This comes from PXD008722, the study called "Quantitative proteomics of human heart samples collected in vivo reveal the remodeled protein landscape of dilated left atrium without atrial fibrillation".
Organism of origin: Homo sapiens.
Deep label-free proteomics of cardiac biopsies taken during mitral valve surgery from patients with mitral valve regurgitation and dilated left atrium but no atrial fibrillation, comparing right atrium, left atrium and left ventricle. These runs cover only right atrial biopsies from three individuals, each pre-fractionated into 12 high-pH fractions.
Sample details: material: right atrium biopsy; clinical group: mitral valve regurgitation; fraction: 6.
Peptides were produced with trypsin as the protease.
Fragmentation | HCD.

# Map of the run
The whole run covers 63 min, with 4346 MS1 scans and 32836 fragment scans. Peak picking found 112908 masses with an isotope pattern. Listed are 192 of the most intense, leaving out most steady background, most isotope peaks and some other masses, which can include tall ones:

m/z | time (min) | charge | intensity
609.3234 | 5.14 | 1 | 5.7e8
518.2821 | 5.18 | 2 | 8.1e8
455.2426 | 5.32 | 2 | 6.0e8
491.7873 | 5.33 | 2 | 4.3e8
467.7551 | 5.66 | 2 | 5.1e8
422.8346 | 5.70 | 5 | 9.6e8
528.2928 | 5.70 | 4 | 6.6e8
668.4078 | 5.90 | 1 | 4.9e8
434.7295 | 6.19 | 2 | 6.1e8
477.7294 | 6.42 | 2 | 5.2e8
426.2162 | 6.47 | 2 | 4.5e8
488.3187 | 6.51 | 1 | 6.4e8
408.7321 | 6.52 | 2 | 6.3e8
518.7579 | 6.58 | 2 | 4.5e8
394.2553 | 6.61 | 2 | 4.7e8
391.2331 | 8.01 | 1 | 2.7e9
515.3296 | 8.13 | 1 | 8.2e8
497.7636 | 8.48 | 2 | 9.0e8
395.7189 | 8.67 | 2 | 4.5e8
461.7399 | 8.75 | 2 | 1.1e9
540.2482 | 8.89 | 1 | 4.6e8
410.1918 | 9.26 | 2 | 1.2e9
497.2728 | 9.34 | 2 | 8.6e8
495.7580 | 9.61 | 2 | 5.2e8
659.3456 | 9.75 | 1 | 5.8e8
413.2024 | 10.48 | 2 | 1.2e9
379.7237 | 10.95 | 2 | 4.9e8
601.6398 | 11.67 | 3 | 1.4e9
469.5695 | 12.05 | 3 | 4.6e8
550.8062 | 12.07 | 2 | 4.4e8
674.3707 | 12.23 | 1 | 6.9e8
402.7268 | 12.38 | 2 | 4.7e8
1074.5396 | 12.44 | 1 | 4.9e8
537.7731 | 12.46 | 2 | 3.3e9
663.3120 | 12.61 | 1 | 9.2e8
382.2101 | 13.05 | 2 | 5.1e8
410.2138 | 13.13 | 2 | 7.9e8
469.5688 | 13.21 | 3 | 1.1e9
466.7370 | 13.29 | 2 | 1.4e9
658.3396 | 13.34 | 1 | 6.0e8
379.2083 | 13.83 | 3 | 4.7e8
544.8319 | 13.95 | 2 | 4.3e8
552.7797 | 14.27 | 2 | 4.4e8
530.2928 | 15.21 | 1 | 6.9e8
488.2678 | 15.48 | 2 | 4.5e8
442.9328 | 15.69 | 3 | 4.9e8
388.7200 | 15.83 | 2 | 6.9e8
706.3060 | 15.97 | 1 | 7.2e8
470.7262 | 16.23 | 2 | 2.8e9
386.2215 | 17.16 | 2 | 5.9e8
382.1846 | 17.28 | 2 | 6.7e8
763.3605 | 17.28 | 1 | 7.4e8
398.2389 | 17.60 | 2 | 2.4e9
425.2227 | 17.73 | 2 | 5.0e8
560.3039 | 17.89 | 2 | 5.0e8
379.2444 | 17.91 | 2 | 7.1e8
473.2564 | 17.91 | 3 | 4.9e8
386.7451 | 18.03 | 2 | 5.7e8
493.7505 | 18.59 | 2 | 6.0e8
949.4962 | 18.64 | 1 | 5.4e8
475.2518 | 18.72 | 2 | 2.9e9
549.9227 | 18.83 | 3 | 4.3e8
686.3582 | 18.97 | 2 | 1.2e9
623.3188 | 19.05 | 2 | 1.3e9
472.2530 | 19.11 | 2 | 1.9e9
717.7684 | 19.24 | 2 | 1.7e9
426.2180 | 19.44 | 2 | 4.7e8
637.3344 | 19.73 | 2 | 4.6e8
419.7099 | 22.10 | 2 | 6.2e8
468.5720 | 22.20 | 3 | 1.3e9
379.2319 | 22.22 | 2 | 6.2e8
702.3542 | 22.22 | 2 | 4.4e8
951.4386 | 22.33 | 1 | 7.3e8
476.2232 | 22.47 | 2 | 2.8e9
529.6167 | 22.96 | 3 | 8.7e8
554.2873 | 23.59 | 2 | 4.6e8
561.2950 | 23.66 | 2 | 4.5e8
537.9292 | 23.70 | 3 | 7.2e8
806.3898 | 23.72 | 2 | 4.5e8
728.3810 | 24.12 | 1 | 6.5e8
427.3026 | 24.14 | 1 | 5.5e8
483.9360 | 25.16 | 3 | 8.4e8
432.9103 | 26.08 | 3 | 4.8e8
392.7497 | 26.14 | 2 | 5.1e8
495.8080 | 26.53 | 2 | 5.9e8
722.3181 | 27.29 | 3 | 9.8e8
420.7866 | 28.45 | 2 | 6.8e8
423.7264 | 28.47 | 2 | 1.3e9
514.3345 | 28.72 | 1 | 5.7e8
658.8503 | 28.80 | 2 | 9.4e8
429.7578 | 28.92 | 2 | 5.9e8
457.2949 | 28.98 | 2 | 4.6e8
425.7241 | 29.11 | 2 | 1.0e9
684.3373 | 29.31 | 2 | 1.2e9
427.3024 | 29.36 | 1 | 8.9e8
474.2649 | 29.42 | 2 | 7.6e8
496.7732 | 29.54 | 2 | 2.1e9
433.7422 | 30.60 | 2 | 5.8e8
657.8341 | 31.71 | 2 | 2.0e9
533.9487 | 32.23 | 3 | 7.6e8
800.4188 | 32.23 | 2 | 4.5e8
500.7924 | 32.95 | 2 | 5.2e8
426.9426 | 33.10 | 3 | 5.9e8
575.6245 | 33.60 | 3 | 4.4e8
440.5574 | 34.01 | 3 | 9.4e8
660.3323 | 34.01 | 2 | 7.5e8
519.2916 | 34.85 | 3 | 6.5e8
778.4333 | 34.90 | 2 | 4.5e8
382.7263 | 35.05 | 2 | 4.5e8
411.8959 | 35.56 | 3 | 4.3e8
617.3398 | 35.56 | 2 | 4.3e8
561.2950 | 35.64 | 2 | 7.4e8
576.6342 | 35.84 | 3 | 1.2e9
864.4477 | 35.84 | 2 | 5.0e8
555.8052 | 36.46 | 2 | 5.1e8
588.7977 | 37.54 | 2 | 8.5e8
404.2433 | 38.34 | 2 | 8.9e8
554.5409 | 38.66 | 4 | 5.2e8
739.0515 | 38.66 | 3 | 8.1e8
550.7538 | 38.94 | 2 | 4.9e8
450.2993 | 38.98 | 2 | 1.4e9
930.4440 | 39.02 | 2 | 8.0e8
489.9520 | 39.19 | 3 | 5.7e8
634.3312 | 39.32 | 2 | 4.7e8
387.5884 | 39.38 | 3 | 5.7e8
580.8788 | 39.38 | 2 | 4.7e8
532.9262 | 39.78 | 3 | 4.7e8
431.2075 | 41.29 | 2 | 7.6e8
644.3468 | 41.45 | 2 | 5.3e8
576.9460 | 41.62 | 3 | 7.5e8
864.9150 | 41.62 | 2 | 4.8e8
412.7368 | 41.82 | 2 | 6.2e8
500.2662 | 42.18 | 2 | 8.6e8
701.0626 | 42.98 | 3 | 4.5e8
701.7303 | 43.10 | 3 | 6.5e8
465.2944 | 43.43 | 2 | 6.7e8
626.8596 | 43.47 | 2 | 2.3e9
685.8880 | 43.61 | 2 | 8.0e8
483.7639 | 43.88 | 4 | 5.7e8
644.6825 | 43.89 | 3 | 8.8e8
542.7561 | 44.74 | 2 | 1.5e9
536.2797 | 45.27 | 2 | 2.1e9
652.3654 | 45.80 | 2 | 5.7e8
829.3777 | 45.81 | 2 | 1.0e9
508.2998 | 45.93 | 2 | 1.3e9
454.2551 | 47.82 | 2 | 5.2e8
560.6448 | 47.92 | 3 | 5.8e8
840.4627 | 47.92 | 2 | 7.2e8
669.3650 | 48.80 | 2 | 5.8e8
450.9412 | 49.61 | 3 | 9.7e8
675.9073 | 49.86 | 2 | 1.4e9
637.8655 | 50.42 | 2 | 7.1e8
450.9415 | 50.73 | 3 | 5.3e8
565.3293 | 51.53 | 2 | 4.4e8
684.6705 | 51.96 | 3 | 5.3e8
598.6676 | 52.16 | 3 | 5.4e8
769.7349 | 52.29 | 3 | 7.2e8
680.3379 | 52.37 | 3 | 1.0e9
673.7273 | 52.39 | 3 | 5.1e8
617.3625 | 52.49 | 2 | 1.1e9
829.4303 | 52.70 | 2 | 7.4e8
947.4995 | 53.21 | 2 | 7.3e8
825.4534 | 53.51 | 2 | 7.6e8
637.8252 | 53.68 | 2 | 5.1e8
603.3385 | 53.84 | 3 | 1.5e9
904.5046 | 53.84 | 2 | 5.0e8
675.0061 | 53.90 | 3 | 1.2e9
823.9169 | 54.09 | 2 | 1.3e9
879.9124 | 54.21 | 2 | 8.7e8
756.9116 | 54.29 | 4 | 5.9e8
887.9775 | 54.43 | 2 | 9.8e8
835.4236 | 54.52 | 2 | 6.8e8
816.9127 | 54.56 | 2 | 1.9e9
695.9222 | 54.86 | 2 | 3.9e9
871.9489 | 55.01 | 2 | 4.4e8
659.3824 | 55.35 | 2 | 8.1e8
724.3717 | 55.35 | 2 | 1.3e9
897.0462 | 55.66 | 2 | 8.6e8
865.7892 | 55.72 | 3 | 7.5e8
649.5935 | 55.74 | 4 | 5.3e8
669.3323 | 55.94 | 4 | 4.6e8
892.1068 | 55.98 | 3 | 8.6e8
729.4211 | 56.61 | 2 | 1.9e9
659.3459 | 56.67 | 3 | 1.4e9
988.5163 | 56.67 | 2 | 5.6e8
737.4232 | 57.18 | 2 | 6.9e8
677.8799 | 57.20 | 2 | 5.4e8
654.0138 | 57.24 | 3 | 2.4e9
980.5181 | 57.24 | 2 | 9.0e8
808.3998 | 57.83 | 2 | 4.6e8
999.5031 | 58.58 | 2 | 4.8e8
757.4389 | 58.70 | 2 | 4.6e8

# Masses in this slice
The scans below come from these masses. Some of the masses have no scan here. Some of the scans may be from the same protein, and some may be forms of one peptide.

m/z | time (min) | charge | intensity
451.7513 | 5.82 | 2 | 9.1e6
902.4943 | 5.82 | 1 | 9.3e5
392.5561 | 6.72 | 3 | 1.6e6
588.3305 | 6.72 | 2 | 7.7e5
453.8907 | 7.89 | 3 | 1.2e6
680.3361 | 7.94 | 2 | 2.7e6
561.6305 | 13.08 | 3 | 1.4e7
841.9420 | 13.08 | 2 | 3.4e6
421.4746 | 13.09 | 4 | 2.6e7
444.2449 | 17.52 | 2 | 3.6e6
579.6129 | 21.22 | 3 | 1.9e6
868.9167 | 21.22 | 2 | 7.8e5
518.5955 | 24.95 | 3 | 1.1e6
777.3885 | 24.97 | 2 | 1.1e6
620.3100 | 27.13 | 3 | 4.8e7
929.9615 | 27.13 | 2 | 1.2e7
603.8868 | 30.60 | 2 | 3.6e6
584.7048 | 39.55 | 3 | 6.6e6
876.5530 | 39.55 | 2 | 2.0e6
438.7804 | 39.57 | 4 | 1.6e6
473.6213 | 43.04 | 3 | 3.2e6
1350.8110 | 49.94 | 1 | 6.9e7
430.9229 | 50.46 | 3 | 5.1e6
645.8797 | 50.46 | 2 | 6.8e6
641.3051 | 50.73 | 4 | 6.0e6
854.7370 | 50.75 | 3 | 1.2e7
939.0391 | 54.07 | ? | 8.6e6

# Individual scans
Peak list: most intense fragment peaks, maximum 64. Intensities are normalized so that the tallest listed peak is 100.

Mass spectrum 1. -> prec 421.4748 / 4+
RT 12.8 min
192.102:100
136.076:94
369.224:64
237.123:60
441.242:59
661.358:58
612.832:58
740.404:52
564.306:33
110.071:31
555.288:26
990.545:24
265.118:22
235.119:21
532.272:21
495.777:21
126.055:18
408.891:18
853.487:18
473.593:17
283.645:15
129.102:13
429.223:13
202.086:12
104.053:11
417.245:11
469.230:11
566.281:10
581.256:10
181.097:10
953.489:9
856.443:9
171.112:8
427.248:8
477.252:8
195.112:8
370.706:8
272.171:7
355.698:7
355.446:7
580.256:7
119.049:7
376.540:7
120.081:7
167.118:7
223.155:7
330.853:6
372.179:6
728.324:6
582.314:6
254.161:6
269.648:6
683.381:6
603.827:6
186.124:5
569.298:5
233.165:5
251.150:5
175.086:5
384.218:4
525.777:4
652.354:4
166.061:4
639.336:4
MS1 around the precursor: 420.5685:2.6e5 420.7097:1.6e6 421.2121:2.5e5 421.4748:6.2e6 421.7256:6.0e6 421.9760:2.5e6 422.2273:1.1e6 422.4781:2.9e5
Labelled peaks: y2 at 272.171 | y3 at 369.224 | y5 at 555.288 | y6 at 683.381 | y7 at 740.404 | y7++ at 370.706 | y8 at 853.487 | y8++ at 427.248 | y9 at 990.545 | y9++ at 495.777 | y9+++ at 330.853 | y10++ at 564.306 | y10+++ at 376.540 | y11++ at 612.832 | y11+++ at 408.891 | y12++ at 661.358 | y12+++ at 441.242 | y13+++ at 473.593 | y13++++ at 355.446 | b2 at 265.118 | y2-H2O at 254.161 | y11-H2O++ at 603.827 | y12-H2O++ at 652.354 | a2 at 237.123 | int(PP-CO) at 167.118 | int(IG) at 171.112 | int(GK) at 186.124 | int(PP) at 195.112 | int(HI-CO) at 223.155 | int(PH) at 235.119 | int(HI) at 251.150 | int(PHH) at 372.179 | int(PPPH) at 429.223 | int(PPHH) at 469.230 | int(PPPHH) at 566.281 | int(PPHHI) at 582.314 | int(PPHHIG) at 639.336 | immonium H at 110.071 | immonium Y at 136.076 | y13++++ isotope at 355.698
Top hit: YTPPPHHIGKGEPRP
Reliability: confident, 99%
Other contenders: n/a
Source protein: NADH dehydrogenase [ubiquinone] iron-sulfur protein 5 (NDUFS5, O43920)

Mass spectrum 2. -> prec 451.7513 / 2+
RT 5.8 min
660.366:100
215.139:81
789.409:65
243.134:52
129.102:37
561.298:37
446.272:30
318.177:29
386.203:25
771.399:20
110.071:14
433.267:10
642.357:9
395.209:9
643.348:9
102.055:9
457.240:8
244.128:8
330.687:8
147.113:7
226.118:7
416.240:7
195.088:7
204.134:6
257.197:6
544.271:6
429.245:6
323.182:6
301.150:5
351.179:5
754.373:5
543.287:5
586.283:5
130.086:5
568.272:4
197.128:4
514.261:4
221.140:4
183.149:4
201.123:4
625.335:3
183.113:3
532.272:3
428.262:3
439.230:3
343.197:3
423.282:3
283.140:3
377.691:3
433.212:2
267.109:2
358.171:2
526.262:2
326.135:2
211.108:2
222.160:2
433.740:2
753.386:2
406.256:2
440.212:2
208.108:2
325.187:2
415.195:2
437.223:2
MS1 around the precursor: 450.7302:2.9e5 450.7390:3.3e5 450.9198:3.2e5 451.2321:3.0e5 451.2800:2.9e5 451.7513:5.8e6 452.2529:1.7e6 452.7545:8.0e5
Labelled peaks: y1 at 147.113 | y2 at 204.134 | y3 at 318.177 | y4 at 446.272 | y5 at 561.298 | y6 at 660.366 | y6++ at 330.687 | y7 at 789.409 | y7++ at 395.209 | b2 at 243.134 | y1-H2O at 129.102 | y1-NH3 at 130.086 | y3-NH3 at 301.150 | y4-H2O at 428.262 | y4-NH3 at 429.245 | y5-H2O at 543.287 | y5-NH3 at 544.271 | y6-H2O at 642.357 | y7-H2O at 771.399 | y7-H2O++ at 386.203 | a2 at 215.139 | int(DK) at 244.128 | int(VDK) at 343.197 | int(DKN) at 358.171 | int(DKNG) at 415.195 | int(VDKN) at 457.240 | immonium E at 102.055
Top hit: IEVDKNGK
Reliability: confident, 99%
Other contenders: n/a
Source protein: Versican core protein (VCAN, P13611)

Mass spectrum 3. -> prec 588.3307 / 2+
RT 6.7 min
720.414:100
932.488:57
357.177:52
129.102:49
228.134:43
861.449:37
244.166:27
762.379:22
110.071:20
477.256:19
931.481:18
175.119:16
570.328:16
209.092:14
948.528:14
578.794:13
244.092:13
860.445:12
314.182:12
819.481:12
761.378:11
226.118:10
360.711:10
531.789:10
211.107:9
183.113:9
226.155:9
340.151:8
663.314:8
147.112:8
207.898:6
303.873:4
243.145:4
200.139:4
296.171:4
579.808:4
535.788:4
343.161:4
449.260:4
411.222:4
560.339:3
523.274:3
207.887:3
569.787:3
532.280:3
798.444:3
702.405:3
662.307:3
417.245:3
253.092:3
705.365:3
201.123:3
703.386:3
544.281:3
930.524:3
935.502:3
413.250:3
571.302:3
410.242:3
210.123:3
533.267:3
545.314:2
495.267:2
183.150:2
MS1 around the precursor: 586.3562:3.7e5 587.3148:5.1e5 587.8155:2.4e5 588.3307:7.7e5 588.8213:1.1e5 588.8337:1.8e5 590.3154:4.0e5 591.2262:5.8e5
Labelled peaks: y1 at 147.112 | y2 at 244.166 | y4 at 495.267 | y6 at 720.414 | y6++ at 360.711 | y7 at 819.481 | y7++ at 410.242 | y8 at 948.528 | y9++ at 531.789 | b2 at 228.134 | b3 at 357.177 | b8 at 932.488 | y1-H2O at 129.102 | y2-H2O at 226.155 | y4-H2O at 477.256 | y6-NH3 at 703.386 | y8-H2O at 930.524 | y9-NH3++ at 523.274 | b2-H2O at 210.123 | b2-NH3 at 211.107 | b3-NH3 at 340.151 | a2 at 200.139 | int(KN) at 243.145 | int(NE) at 244.092 | int(NEV) at 343.161 | immonium H at 110.071
Top hit: LNEVPKNHPK
Reliability: confident, 99%
Other contenders: n/a
Source protein: Serine/threonine-protein kinase N2 (PKN2, Q16513)

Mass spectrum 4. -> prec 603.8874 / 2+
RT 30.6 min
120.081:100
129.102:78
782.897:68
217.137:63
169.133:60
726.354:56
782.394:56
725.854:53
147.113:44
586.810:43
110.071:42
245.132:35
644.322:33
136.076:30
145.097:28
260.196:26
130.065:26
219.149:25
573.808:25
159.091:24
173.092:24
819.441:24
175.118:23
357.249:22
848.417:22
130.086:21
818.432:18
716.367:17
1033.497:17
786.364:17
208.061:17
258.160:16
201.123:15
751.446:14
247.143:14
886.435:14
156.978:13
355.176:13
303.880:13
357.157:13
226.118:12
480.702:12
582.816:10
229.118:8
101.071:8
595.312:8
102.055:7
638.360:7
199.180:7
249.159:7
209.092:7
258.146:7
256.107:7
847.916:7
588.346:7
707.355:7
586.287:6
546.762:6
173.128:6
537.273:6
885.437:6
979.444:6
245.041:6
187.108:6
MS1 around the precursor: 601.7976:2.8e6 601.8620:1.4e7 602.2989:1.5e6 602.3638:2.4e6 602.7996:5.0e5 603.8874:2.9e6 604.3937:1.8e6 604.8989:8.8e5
Labelled peaks: none made
Top hit: no confident match

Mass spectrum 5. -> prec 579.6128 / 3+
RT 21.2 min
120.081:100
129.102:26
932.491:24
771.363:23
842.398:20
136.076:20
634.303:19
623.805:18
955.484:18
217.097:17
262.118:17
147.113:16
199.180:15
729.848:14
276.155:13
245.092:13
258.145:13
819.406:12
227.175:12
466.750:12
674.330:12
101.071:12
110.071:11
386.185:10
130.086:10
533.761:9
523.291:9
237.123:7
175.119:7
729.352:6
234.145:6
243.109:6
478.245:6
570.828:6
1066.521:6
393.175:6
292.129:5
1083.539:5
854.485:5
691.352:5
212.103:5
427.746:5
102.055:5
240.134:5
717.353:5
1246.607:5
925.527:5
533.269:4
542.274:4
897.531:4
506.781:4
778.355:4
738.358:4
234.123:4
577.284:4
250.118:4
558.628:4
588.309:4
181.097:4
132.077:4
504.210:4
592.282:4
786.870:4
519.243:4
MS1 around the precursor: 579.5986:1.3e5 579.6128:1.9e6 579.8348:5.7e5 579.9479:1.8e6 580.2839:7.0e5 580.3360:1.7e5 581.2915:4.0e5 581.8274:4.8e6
Labelled peaks: y1 at 147.113 | y2 at 276.155 | y5 at 577.284 | y6 at 634.303 | y7 at 771.363 | y7++ at 386.185 | y8 at 842.398 | y9 at 955.484 | y9++ at 478.245 | y10 at 1083.539 | y10++ at 542.274 | y11 at 1246.607 | y11++ at 623.805 | y12++ at 674.330 | y13++ at 738.358 | b2 at 262.118 | y1-H2O at 129.102 | y1-NH3 at 130.086 | y2-H2O at 258.145 | y10-NH3 at 1066.521 | y10-H2O++ at 533.269 | y10-NH3++ at 533.761 | y13-H2O++ at 729.352 | y13-NH3++ at 729.848 | b2-NH3 at 245.092 | a2 at 234.123 | int(NQ) at 243.109 | int(YQ) at 292.129 | int(QTY) at 393.175 | immonium Q at 101.071 | immonium E at 102.055 | immonium H at 110.071 | immonium F at 120.081 | immonium Y at 136.076
Top hit: FNQTYQLAHGTAEEK
Reliability: confident, 99%
Other contenders: n/a
Source protein: Tubulin--tyrosine ligase-like protein 12 (TTLL12, Q14166)

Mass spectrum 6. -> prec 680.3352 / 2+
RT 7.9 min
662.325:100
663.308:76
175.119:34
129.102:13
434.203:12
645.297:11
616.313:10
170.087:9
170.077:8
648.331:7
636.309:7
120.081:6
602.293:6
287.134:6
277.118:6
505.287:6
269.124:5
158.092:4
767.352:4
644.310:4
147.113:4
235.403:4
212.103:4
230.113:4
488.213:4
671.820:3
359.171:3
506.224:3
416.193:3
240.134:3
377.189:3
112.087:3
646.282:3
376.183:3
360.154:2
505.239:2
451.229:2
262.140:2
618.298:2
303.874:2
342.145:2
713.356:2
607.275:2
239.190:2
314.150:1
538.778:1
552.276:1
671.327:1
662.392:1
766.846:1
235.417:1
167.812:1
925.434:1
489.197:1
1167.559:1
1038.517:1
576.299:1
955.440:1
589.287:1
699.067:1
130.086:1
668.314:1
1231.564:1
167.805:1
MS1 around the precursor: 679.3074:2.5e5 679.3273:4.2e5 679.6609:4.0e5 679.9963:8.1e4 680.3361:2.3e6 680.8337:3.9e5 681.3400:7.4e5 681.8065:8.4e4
Labelled peaks: y1 at 147.113 | y2 at 262.140 | y3 at 376.183 | y5 at 576.299 | y6 at 713.356 | y10 at 1231.564 | b10++ at 607.275 | y1-H2O at 129.102 | y1-NH3 at 130.086 | y8-CH4SO at 925.434 | y9-CH4SO at 1038.517 | y10-CH4SO at 1167.559 | b2-H2O at 240.134 | precursor-CH4SO++ at 648.331 | precursor-H2O++ at 671.327 | precursor-NH3++ at 671.820
Top hit: KEIEM[Oxidation]HSINDK
Reliability: fairly confident, 90%
Other contenders: n/a
Source protein: 3-ketodihydrosphingosine reductase (KDSR, Q06136)

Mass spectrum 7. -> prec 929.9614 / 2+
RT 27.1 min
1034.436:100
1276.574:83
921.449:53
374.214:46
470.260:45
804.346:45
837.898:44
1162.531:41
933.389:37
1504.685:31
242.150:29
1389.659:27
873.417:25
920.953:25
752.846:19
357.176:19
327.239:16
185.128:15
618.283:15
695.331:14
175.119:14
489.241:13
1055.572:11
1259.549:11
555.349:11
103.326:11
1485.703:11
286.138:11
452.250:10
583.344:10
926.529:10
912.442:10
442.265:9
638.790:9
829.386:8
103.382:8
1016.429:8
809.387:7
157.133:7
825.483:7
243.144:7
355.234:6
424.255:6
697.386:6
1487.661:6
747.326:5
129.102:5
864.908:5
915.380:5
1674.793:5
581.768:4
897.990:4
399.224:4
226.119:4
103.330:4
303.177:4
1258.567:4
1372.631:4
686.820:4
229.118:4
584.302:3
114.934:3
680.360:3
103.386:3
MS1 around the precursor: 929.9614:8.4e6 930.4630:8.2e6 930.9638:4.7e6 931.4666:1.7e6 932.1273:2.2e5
Labelled peaks: y1 at 175.119 | y2 at 303.177 | y3 at 374.214 | y4 at 489.241 | y5 at 618.283 | y6 at 747.326 | y7 at 804.346 | y8 at 933.389 | y9 at 1034.436 | y10 at 1162.531 | y10++ at 581.768 | y11 at 1276.574 | y11++ at 638.790 | y12 at 1389.659 | y12++ at 695.331 | y13 at 1504.685 | y13++ at 752.846 | y14++ at 809.387 | y15 at 1674.793 | y15++ at 837.898 | y16++ at 873.417 | b2 at 185.128 | b3 at 242.150 | b4 at 355.234 | b5 at 470.260 | b6 at 583.344 | b7 at 697.386 | b8 at 825.483 | b9 at 926.529 | b10 at 1055.572 | b14 at 1485.703 | y8-H2O at 915.380 | y9-H2O at 1016.429 | y11-H2O at 1258.567 | y11-NH3 at 1259.549 | y12-NH3 at 1372.631 | y12-NH3++ at 686.820 | y13-NH3 at 1487.661 | y15-NH3++ at 829.386 | y16-NH3++ at 864.908 | b5-H2O at 452.250 | b7-NH3 at 680.360 | a2 at 157.133 | a4 at 327.239 | a5 at 442.265 | a6 at 555.349 | precursor-H2O++ at 920.953 | precursor-NH3++ at 921.449 | int(LD) at 229.118 | int(NK) at 243.144 | int(GLD) at 286.138 | int(AGLD) at 357.176 | int(GLDI) at 399.224
Top hit: LAGLDINKTEGEEDAQR
Reliability: confident, 99%
Other contenders: n/a
Source protein: cAMP-dependent protein kinase inhibitor alpha (PKIA, P61925)

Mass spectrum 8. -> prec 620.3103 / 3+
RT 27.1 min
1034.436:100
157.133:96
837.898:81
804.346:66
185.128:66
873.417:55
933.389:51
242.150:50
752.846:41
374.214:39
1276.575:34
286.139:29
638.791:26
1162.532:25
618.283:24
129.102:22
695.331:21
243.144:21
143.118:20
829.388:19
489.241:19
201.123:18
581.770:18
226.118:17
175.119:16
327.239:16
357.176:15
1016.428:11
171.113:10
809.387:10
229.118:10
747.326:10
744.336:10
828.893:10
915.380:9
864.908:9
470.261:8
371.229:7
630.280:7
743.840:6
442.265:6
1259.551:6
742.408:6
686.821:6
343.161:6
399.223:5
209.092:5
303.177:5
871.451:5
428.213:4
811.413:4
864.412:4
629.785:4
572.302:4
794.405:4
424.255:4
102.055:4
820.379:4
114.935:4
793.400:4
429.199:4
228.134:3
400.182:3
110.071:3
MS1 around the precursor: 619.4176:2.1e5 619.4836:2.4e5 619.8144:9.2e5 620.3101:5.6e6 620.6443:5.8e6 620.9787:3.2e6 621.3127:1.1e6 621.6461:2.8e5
Same neutral mass as scan 7, at another charge and at about the same time. Shared peaks include that scan's y10++, y11, y11++, y12++, y13++, y14++, y15++ and y16++.
Labelled peaks: y1 at 175.119 | y2 at 303.177 | y3 at 374.214 | y4 at 489.241 | y5 at 618.283 | y6 at 747.326 | y7 at 804.346 | y8 at 933.389 | y9 at 1034.436 | y10 at 1162.532 | y10++ at 581.770 | y11 at 1276.575 | y11++ at 638.791 | y12++ at 695.331 | y13++ at 752.846 | y14++ at 809.387 | y15++ at 837.898 | y16++ at 873.417 | b2 at 185.128 | b3 at 242.150 | b5 at 470.261 | y8-H2O at 915.380 | y9-H2O at 1016.428 | y11-NH3 at 1259.551 | y11-H2O++ at 629.785 | y11-NH3++ at 630.280 | y12-NH3++ at 686.821 | y13-H2O++ at 743.840 | y13-NH3++ at 744.336 | y15-H2O++ at 828.893 | y15-NH3++ at 829.388 | y16-H2O++ at 864.412 | y16-NH3++ at 864.908 | a2 at 157.133 | a5 at 442.265 | int(GL-CO) at 143.118 | int(GL) at 171.113 | int(LD-CO) at 201.123 | int(IN) at 228.134 | int(LD) at 229.118 | int(NK) at 243.144 | int(GLD) at 286.139 | int(DIN) at 343.161 | int(AGLD) at 357.176 | int(GLDI) at 399.223 | immonium E at 102.055
Top hit: LAGLDINKTEGEEDAQR
Reliability: confident, 99%
Other contenders: n/a
Source protein: cAMP-dependent protein kinase inhibitor alpha (PKIA, P61925)

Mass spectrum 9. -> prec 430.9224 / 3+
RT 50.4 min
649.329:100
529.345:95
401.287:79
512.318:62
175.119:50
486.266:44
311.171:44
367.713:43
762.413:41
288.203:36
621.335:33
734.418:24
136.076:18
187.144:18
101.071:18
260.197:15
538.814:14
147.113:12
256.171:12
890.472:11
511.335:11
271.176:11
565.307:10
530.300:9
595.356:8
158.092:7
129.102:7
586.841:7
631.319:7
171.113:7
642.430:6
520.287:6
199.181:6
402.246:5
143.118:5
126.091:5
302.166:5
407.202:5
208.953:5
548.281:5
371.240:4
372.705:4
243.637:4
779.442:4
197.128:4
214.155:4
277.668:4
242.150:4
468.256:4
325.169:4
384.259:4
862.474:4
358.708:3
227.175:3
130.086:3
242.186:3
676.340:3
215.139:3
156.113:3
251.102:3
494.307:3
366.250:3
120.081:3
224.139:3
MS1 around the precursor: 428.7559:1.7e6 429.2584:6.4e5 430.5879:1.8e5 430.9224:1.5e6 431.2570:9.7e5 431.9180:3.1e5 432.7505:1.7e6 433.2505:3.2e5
Labelled peaks: y1 at 175.119 | y2 at 288.203 | y3 at 401.287 | y4 at 529.345 | y5 at 642.430 | y8++ at 538.814 | y9++ at 595.356 | b2 at 215.139 | b3 at 371.240 | b4 at 486.266 | b4++ at 243.637 | b5 at 649.329 | b5++ at 325.169 | b6 at 762.413 | b7 at 890.472 | y1-NH3 at 158.092 | y2-NH3 at 271.176 | y3-NH3 at 384.259 | y4-H2O at 511.335 | y4-NH3 at 512.318 | y8-NH3++ at 530.300 | y9-NH3++ at 586.841 | b2-H2O at 197.128 | b4-H2O at 468.256 | b5-H2O at 631.319 | b6-H2O++ at 372.705 | a2 at 187.144 | a5 at 621.335 | a6 at 734.418 | a7 at 862.474 | int(LL-CO) at 199.181 | int(LQ-CO) at 214.155 | int(LL) at 227.175 | int(LQ) at 242.150 | int(LRDY) at 548.281 | immonium Q at 101.071 | immonium Y at 136.076
Top hit: TLRDYLQLLR
Reliability: confident, 99%
Other contenders: n/a
Source protein: SLC35A4 upstream open reading frame protein (SLC35A4, L0R6Q1)

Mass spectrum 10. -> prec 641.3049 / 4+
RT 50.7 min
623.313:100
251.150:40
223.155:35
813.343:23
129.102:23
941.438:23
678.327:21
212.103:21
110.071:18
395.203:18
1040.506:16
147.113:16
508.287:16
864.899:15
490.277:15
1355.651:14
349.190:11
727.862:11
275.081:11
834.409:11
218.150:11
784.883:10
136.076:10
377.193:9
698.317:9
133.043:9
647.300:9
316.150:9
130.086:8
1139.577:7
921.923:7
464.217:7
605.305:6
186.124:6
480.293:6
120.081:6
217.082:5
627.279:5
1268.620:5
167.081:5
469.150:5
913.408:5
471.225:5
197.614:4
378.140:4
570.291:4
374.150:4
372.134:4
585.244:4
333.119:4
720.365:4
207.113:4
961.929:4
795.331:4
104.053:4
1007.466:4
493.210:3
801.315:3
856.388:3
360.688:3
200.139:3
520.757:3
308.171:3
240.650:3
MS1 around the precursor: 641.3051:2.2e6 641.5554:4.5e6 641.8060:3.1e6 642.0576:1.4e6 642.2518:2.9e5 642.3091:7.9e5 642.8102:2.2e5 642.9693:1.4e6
Labelled peaks: y1 at 147.113 | y2 at 218.150 | y3 at 349.190 | y4 at 464.217 | y5 at 627.279 | y6 at 698.317 | y7 at 813.343 | y8 at 941.438 | y8++ at 471.225 | y9 at 1040.506 | y9++ at 520.757 | y10 at 1139.577 | y10++ at 570.291 | y11 at 1268.620 | y12 at 1355.651 | y12++ at 678.327 | y13++ at 727.862 | y14++ at 784.883 | y15++ at 864.899 | y16++ at 921.923 | y17+++ at 647.300 | b2 at 251.150 | b3 at 308.171 | b4 at 395.203 | b5 at 508.287 | b6 at 623.313 | b7 at 720.365 | b7++ at 360.688 | b8 at 834.409 | y1-H2O at 129.102 | y1-NH3 at 130.086 | y2-H2O at 200.139 | y7-H2O at 795.331 | y15-NH3++ at 856.388 | y16-NH3++ at 913.408 | y17-NH3++ at 961.929 | b4-H2O at 377.193 | b5-H2O at 490.277 | b6-H2O at 605.305 | a2 at 223.155 | a5 at 480.293 | int(PN) at 212.103 | int(SE) at 217.082 | int(NC[Carbamidomethyl]) at 275.081 | int(SID) at 316.150 | int(PNC[Carbamidomethyl]) at 372.134 | int(C[Carbamidomethyl]NV) at 374.150 | int(PNC[Carbamidomethyl]NV) at 585.244 | immonium M at 104.053 | immonium H at 110.071 | immonium C(cam) at 133.043 | immonium Y at 136.076
Top hit: HIGSIDPNC[Carbamidomethyl]NVSEVVKDAYDMAK
Reliability: confident, 99%
Other contenders: n/a
Source protein: [Pyruvate dehydrogenase (acetyl-transferring)] kinase isozyme 2, mitochondrial (PDK2, Q15119)

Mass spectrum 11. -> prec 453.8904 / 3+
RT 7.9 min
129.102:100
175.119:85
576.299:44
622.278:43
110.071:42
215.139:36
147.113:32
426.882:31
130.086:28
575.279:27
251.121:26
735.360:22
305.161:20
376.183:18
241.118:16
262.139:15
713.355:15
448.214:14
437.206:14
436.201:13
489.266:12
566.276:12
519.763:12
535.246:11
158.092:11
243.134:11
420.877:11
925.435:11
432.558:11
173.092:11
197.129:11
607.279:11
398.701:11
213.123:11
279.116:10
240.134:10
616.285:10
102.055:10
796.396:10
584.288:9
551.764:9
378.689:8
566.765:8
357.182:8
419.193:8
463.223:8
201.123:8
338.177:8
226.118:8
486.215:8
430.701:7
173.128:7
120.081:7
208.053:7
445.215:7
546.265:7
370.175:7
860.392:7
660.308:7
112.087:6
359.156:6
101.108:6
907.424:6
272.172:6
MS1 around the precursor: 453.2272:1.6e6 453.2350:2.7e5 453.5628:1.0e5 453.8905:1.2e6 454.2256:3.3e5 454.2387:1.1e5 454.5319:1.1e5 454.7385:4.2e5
The same neutral mass as scan 6, at another charge and at about the same time. Recurring here: that scan's b10++, y1, y2, y3, y5 and y6.
Labelled peaks: y1 at 147.113 | y2 at 262.139 | y3 at 376.183 | y4 at 489.266 | y5 at 576.299 | y6 at 713.355 | y6++ at 357.182 | y7 at 860.392 | y7++ at 430.701 | y9++ at 551.764 | y10++ at 616.285 | b7++ at 436.201 | b10++ at 607.279 | y1-H2O at 129.102 | y1-NH3 at 130.086 | y3-NH3 at 359.156 | y7-CH4SO at 796.396 | y7-CH4SO++ at 398.701 | y8-CH4SO at 925.435 | y8-H2O++ at 486.215 | y9-CH4SO++ at 519.763 | y10-CH4SO++ at 584.288 | b2-H2O at 240.134 | b2-NH3 at 241.118 | a1 at 101.108 | precursor-CH4SO+++ at 432.558 | precursor-NH3+++ at 448.214 | immonium E at 102.055 | immonium H at 110.071
Top hit: KEIEM[Oxidation]HSINDK
Reliability: confident, 99%
Other contenders: n/a
Source protein: 3-ketodihydrosphingosine reductase (KDSR, Q06136)

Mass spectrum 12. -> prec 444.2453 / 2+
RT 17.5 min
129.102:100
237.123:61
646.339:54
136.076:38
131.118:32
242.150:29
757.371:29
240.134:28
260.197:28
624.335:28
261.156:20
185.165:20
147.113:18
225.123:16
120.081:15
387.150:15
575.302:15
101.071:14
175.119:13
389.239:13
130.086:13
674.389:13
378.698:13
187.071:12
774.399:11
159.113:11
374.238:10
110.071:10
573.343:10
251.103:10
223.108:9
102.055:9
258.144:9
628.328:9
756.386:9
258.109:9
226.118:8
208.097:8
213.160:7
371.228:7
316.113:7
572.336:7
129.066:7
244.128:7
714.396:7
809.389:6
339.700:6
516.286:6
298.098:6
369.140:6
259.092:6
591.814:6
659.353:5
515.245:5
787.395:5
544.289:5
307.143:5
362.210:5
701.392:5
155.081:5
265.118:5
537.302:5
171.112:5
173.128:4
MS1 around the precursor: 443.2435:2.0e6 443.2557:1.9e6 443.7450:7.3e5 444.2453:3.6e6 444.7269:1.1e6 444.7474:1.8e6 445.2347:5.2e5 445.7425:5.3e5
Labelled peaks: none made
Top hit: unidentified

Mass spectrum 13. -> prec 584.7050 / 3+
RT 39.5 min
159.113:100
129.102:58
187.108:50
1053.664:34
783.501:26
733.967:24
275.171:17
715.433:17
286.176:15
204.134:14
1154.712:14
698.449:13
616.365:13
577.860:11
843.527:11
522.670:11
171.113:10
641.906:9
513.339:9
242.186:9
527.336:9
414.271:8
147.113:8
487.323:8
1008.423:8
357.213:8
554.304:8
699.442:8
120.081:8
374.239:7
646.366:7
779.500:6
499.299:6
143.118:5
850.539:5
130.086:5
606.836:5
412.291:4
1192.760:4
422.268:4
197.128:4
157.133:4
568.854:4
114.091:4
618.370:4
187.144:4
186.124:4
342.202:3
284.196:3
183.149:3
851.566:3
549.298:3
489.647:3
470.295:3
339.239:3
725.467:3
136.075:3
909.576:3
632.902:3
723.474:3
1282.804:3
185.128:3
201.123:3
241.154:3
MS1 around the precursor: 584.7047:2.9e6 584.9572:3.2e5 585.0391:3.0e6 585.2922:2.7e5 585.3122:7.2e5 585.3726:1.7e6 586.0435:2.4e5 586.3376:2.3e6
Labelled peaks: y1 at 147.113 | y2 at 204.134 | y3 at 275.171 | y4 at 374.239 | y5 at 487.323 | y6 at 616.365 | y7 at 715.433 | y8 at 843.527 | y8++ at 422.268 | y10 at 1053.664 | y10++ at 527.336 | y11 at 1154.712 | y11++ at 577.860 | y12 at 1282.804 | y12++ at 641.906 | y13++ at 698.449 | y14++ at 733.967 | y14+++ at 489.647 | y15++ at 783.501 | y15+++ at 522.670 | b2 at 187.108 | b3 at 286.176 | b4 at 357.213 | b5 at 470.295 | b7 at 699.442 | b9 at 909.576 | y1-H2O at 129.102 | y1-NH3 at 130.086 | y2-H2O at 186.124 | y11-H2O++ at 568.854 | y12-H2O++ at 632.902 | a2 at 159.113 | int(VA-CO) at 143.118 | int(AL-CO) at 157.133 | int(VA) at 171.113 | int(AL) at 185.128 | int(LK) at 242.186 | int(VAL) at 284.196 | int(PIK) at 339.239 | int(VEL) at 342.202 | int(VALK) at 412.291 | int(ALKT) at 414.271
Top hit: SVVALKTPIKVELVAGK
Reliability: confident, 99%
Other contenders: n/a
Source protein: CDGSH iron-sulfur domain-containing protein 3, mitochondrial (CISD3, P0C7P0)

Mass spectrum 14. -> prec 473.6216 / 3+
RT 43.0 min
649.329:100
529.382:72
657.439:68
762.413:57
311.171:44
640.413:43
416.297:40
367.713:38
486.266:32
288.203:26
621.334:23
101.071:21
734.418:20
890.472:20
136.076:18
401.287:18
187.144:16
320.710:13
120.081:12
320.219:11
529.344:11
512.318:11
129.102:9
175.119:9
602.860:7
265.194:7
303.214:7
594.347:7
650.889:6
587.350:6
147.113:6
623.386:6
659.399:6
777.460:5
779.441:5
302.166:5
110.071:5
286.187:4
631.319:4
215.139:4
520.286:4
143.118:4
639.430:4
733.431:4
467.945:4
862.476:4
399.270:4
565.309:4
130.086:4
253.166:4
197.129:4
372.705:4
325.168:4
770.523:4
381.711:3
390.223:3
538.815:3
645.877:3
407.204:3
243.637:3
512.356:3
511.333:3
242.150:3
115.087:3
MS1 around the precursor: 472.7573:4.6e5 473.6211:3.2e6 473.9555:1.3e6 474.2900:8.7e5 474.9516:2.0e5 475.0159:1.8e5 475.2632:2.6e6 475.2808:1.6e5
Compared with scan 9, this peptide measures about 128.10 Da heavier. The peaks in common include that scan's b2, b4, b4++, b5, b5++, b6 and b7. Moved by the same mass: scan 9's y1 to 303.214 (y2 here), y2 to 416.297 (y3 here), y3 to 529.382 (y4 here), y4 to 657.439 (y5 here), y5 to 770.523 (y6 here).
Labelled peaks: y1 at 147.113 | y2 at 303.214 | y3 at 416.297 | y4 at 529.382 | y4++ at 265.194 | y5 at 657.439 | y6 at 770.523 | y9++ at 602.860 | y10++ at 659.399 | b2 at 215.139 | b4 at 486.266 | b4++ at 243.637 | b5 at 649.329 | b5++ at 325.168 | b6 at 762.413 | b6++ at 381.711 | b7 at 890.472 | y1-H2O at 129.102 | y1-NH3 at 130.086 | y2-NH3 at 286.187 | y3-NH3 at 399.270 | y4-NH3 at 512.356 | y5-NH3 at 640.413 | y5-NH3++ at 320.710 | y9-NH3++ at 594.347 | y10-NH3++ at 650.889 | b2-H2O at 197.129 | b5-H2O at 631.319 | b6-H2O++ at 372.705 | a2 at 187.144 | a5 at 621.334 | a6 at 734.418 | a7 at 862.476 | precursor-NH3+++ at 467.945 | int(LQ) at 242.150 | int(QLLR) at 511.333 | immonium Q at 101.071 | immonium Y at 136.076
Top hit: TLRDYLQLLRK
Reliability: confident, 99%
Other contenders: n/a
Source protein: SLC35A4 upstream open reading frame protein (SLC35A4, L0R6Q1)

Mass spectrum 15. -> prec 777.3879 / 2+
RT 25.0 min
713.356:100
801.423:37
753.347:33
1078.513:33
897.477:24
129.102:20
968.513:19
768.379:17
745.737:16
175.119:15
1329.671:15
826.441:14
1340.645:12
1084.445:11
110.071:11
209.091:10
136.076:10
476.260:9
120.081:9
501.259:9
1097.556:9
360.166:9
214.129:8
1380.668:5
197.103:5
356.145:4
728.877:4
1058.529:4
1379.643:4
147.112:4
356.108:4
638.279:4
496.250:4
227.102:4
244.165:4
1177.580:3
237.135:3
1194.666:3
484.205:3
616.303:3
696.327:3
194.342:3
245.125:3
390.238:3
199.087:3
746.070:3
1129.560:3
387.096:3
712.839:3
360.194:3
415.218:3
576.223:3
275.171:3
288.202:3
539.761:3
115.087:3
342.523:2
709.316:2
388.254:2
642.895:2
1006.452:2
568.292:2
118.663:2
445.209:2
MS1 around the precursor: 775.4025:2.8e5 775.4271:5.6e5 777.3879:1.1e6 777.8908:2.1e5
Labelled peaks: y1 at 175.119 | y4 at 496.250 | y6 at 753.347 | y9 at 1078.513 | y9++ at 539.761 | y10 at 1177.580 | y11 at 1340.645 | b2 at 214.129 | b4 at 476.260 | b7 at 801.423 | b9 at 1058.529 | b10 at 1129.560 | b12 at 1379.643 | y2-NH3 at 245.125 | b2-NH3 at 197.103 | b3-NH3 at 360.166 | precursor-H2O++ at 768.379 | int(YVP) at 360.194 | immonium Y at 136.076
Top hit: GRYVPLDQEAYSR
Reliability: confident, 99%
Other contenders: n/a
Source protein: Long-chain fatty acid transport protein 4 (SLC27A4, Q6P1M0)

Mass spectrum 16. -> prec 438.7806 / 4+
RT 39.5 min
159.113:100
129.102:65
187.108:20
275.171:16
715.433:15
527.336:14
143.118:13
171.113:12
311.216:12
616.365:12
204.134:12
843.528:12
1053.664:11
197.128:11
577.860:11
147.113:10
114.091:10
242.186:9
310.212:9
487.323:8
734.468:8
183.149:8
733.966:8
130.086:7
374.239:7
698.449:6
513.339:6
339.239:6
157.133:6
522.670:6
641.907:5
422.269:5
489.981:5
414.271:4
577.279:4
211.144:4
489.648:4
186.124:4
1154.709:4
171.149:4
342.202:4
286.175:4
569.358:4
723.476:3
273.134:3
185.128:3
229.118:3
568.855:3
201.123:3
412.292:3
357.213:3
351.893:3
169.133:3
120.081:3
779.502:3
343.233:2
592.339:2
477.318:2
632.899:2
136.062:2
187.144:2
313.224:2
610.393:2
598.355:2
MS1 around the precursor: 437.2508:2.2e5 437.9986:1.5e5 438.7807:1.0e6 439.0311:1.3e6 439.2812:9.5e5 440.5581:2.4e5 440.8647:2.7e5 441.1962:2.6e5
Same neutral mass as scan 13, in a different charge state and at about the same time. Recurring here: scan 13's y10++, y11, y11++, y12++, y13++, y14++, y14+++ and y15+++.
Labelled peaks: y1 at 147.113 | y2 at 204.134 | y3 at 275.171 | y4 at 374.239 | y5 at 487.323 | y6 at 616.365 | y7 at 715.433 | y8 at 843.528 | y8++ at 422.269 | y10 at 1053.664 | y10++ at 527.336 | y10+++ at 351.893 | y11 at 1154.709 | y11++ at 577.860 | y12++ at 641.907 | y13++ at 698.449 | y14++ at 733.966 | y14+++ at 489.648 | y15+++ at 522.670 | b2 at 187.108 | b3 at 286.175 | b4 at 357.213 | y1-H2O at 129.102 | y1-NH3 at 130.086 | y2-H2O at 186.124 | y6-H2O at 598.355 | y11-H2O++ at 568.855 | y12-H2O++ at 632.899 | a2 at 159.113 | int(VA-CO) at 143.118 | int(AL-CO) at 157.133 | int(VA) at 171.113 | int(PI-CO) at 183.149 | int(AL) at 185.128 | int(VE-CO) at 201.123 | int(PI) at 211.144 | int(VE) at 229.118 | int(LK) at 242.186 | int(ALK) at 313.224 | int(PIK) at 339.239 | int(VEL) at 342.202 | int(LKT) at 343.233 | int(VALK) at 412.292 | int(ALKT) at 414.271 | y14+++ isotope at 489.981 | y11-H2O++ isotope at 569.358 | y14++ isotope at 734.468
Top hit: SVVALKTPIKVELVAGK
Reliability: confident, 99%
Other contenders: n/a
Source protein: CDGSH iron-sulfur domain-containing protein 3, mitochondrial (CISD3, P0C7P0)

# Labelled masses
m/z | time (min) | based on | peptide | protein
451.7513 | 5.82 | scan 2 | IEVDKNGK | VCAN
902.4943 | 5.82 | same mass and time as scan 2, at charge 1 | IEVDKNGK | VCAN
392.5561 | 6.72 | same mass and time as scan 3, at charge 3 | LNEVPKNHPK | PKN2
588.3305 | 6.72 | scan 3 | LNEVPKNHPK | PKN2
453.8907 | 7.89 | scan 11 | KEIEM[Oxidation]HSINDK | KDSR
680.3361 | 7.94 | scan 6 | KEIEM[Oxidation]HSINDK | KDSR
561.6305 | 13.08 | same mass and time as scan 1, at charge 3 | YTPPPHHIGKGEPRP | NDUFS5
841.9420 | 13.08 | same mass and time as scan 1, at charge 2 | YTPPPHHIGKGEPRP | NDUFS5
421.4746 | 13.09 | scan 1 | YTPPPHHIGKGEPRP | NDUFS5
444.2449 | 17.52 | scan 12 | unlabelled | -
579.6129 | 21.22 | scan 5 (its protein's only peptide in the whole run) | FNQTYQLAHGTAEEK | TTLL12 (rests on one peptide)
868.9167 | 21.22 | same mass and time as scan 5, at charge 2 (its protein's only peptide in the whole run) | FNQTYQLAHGTAEEK | TTLL12 (rests on one peptide)
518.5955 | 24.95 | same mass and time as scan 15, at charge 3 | GRYVPLDQEAYSR | SLC27A4
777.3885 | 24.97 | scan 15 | GRYVPLDQEAYSR | SLC27A4
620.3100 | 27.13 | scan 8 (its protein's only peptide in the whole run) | LAGLDINKTEGEEDAQR | PKIA (rests on one peptide)
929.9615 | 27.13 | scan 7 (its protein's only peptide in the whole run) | LAGLDINKTEGEEDAQR | PKIA (rests on one peptide)
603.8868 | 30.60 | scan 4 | unlabelled | -
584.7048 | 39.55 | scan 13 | SVVALKTPIKVELVAGK | CISD3
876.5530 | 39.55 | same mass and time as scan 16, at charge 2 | SVVALKTPIKVELVAGK | CISD3
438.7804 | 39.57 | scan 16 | SVVALKTPIKVELVAGK | CISD3
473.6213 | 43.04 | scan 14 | TLRDYLQLLRK | SLC35A4
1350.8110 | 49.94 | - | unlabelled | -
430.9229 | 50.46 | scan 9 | TLRDYLQLLR | SLC35A4
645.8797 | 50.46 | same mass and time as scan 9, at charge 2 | TLRDYLQLLR | SLC35A4
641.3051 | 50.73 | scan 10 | HIGSIDPNC[Carbamidomethyl]NVSEVVKDAYDMAK | PDK2
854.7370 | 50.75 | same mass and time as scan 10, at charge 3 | HIGSIDPNC[Carbamidomethyl]NVSEVVKDAYDMAK | PDK2
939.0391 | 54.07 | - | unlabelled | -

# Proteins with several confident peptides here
- Scans 9 and 14: 2 peptides of SLC35A4 upstream open reading frame protein (SLC35A4, L0R6Q1). These scans cover residues 90-100 of its 103 residues.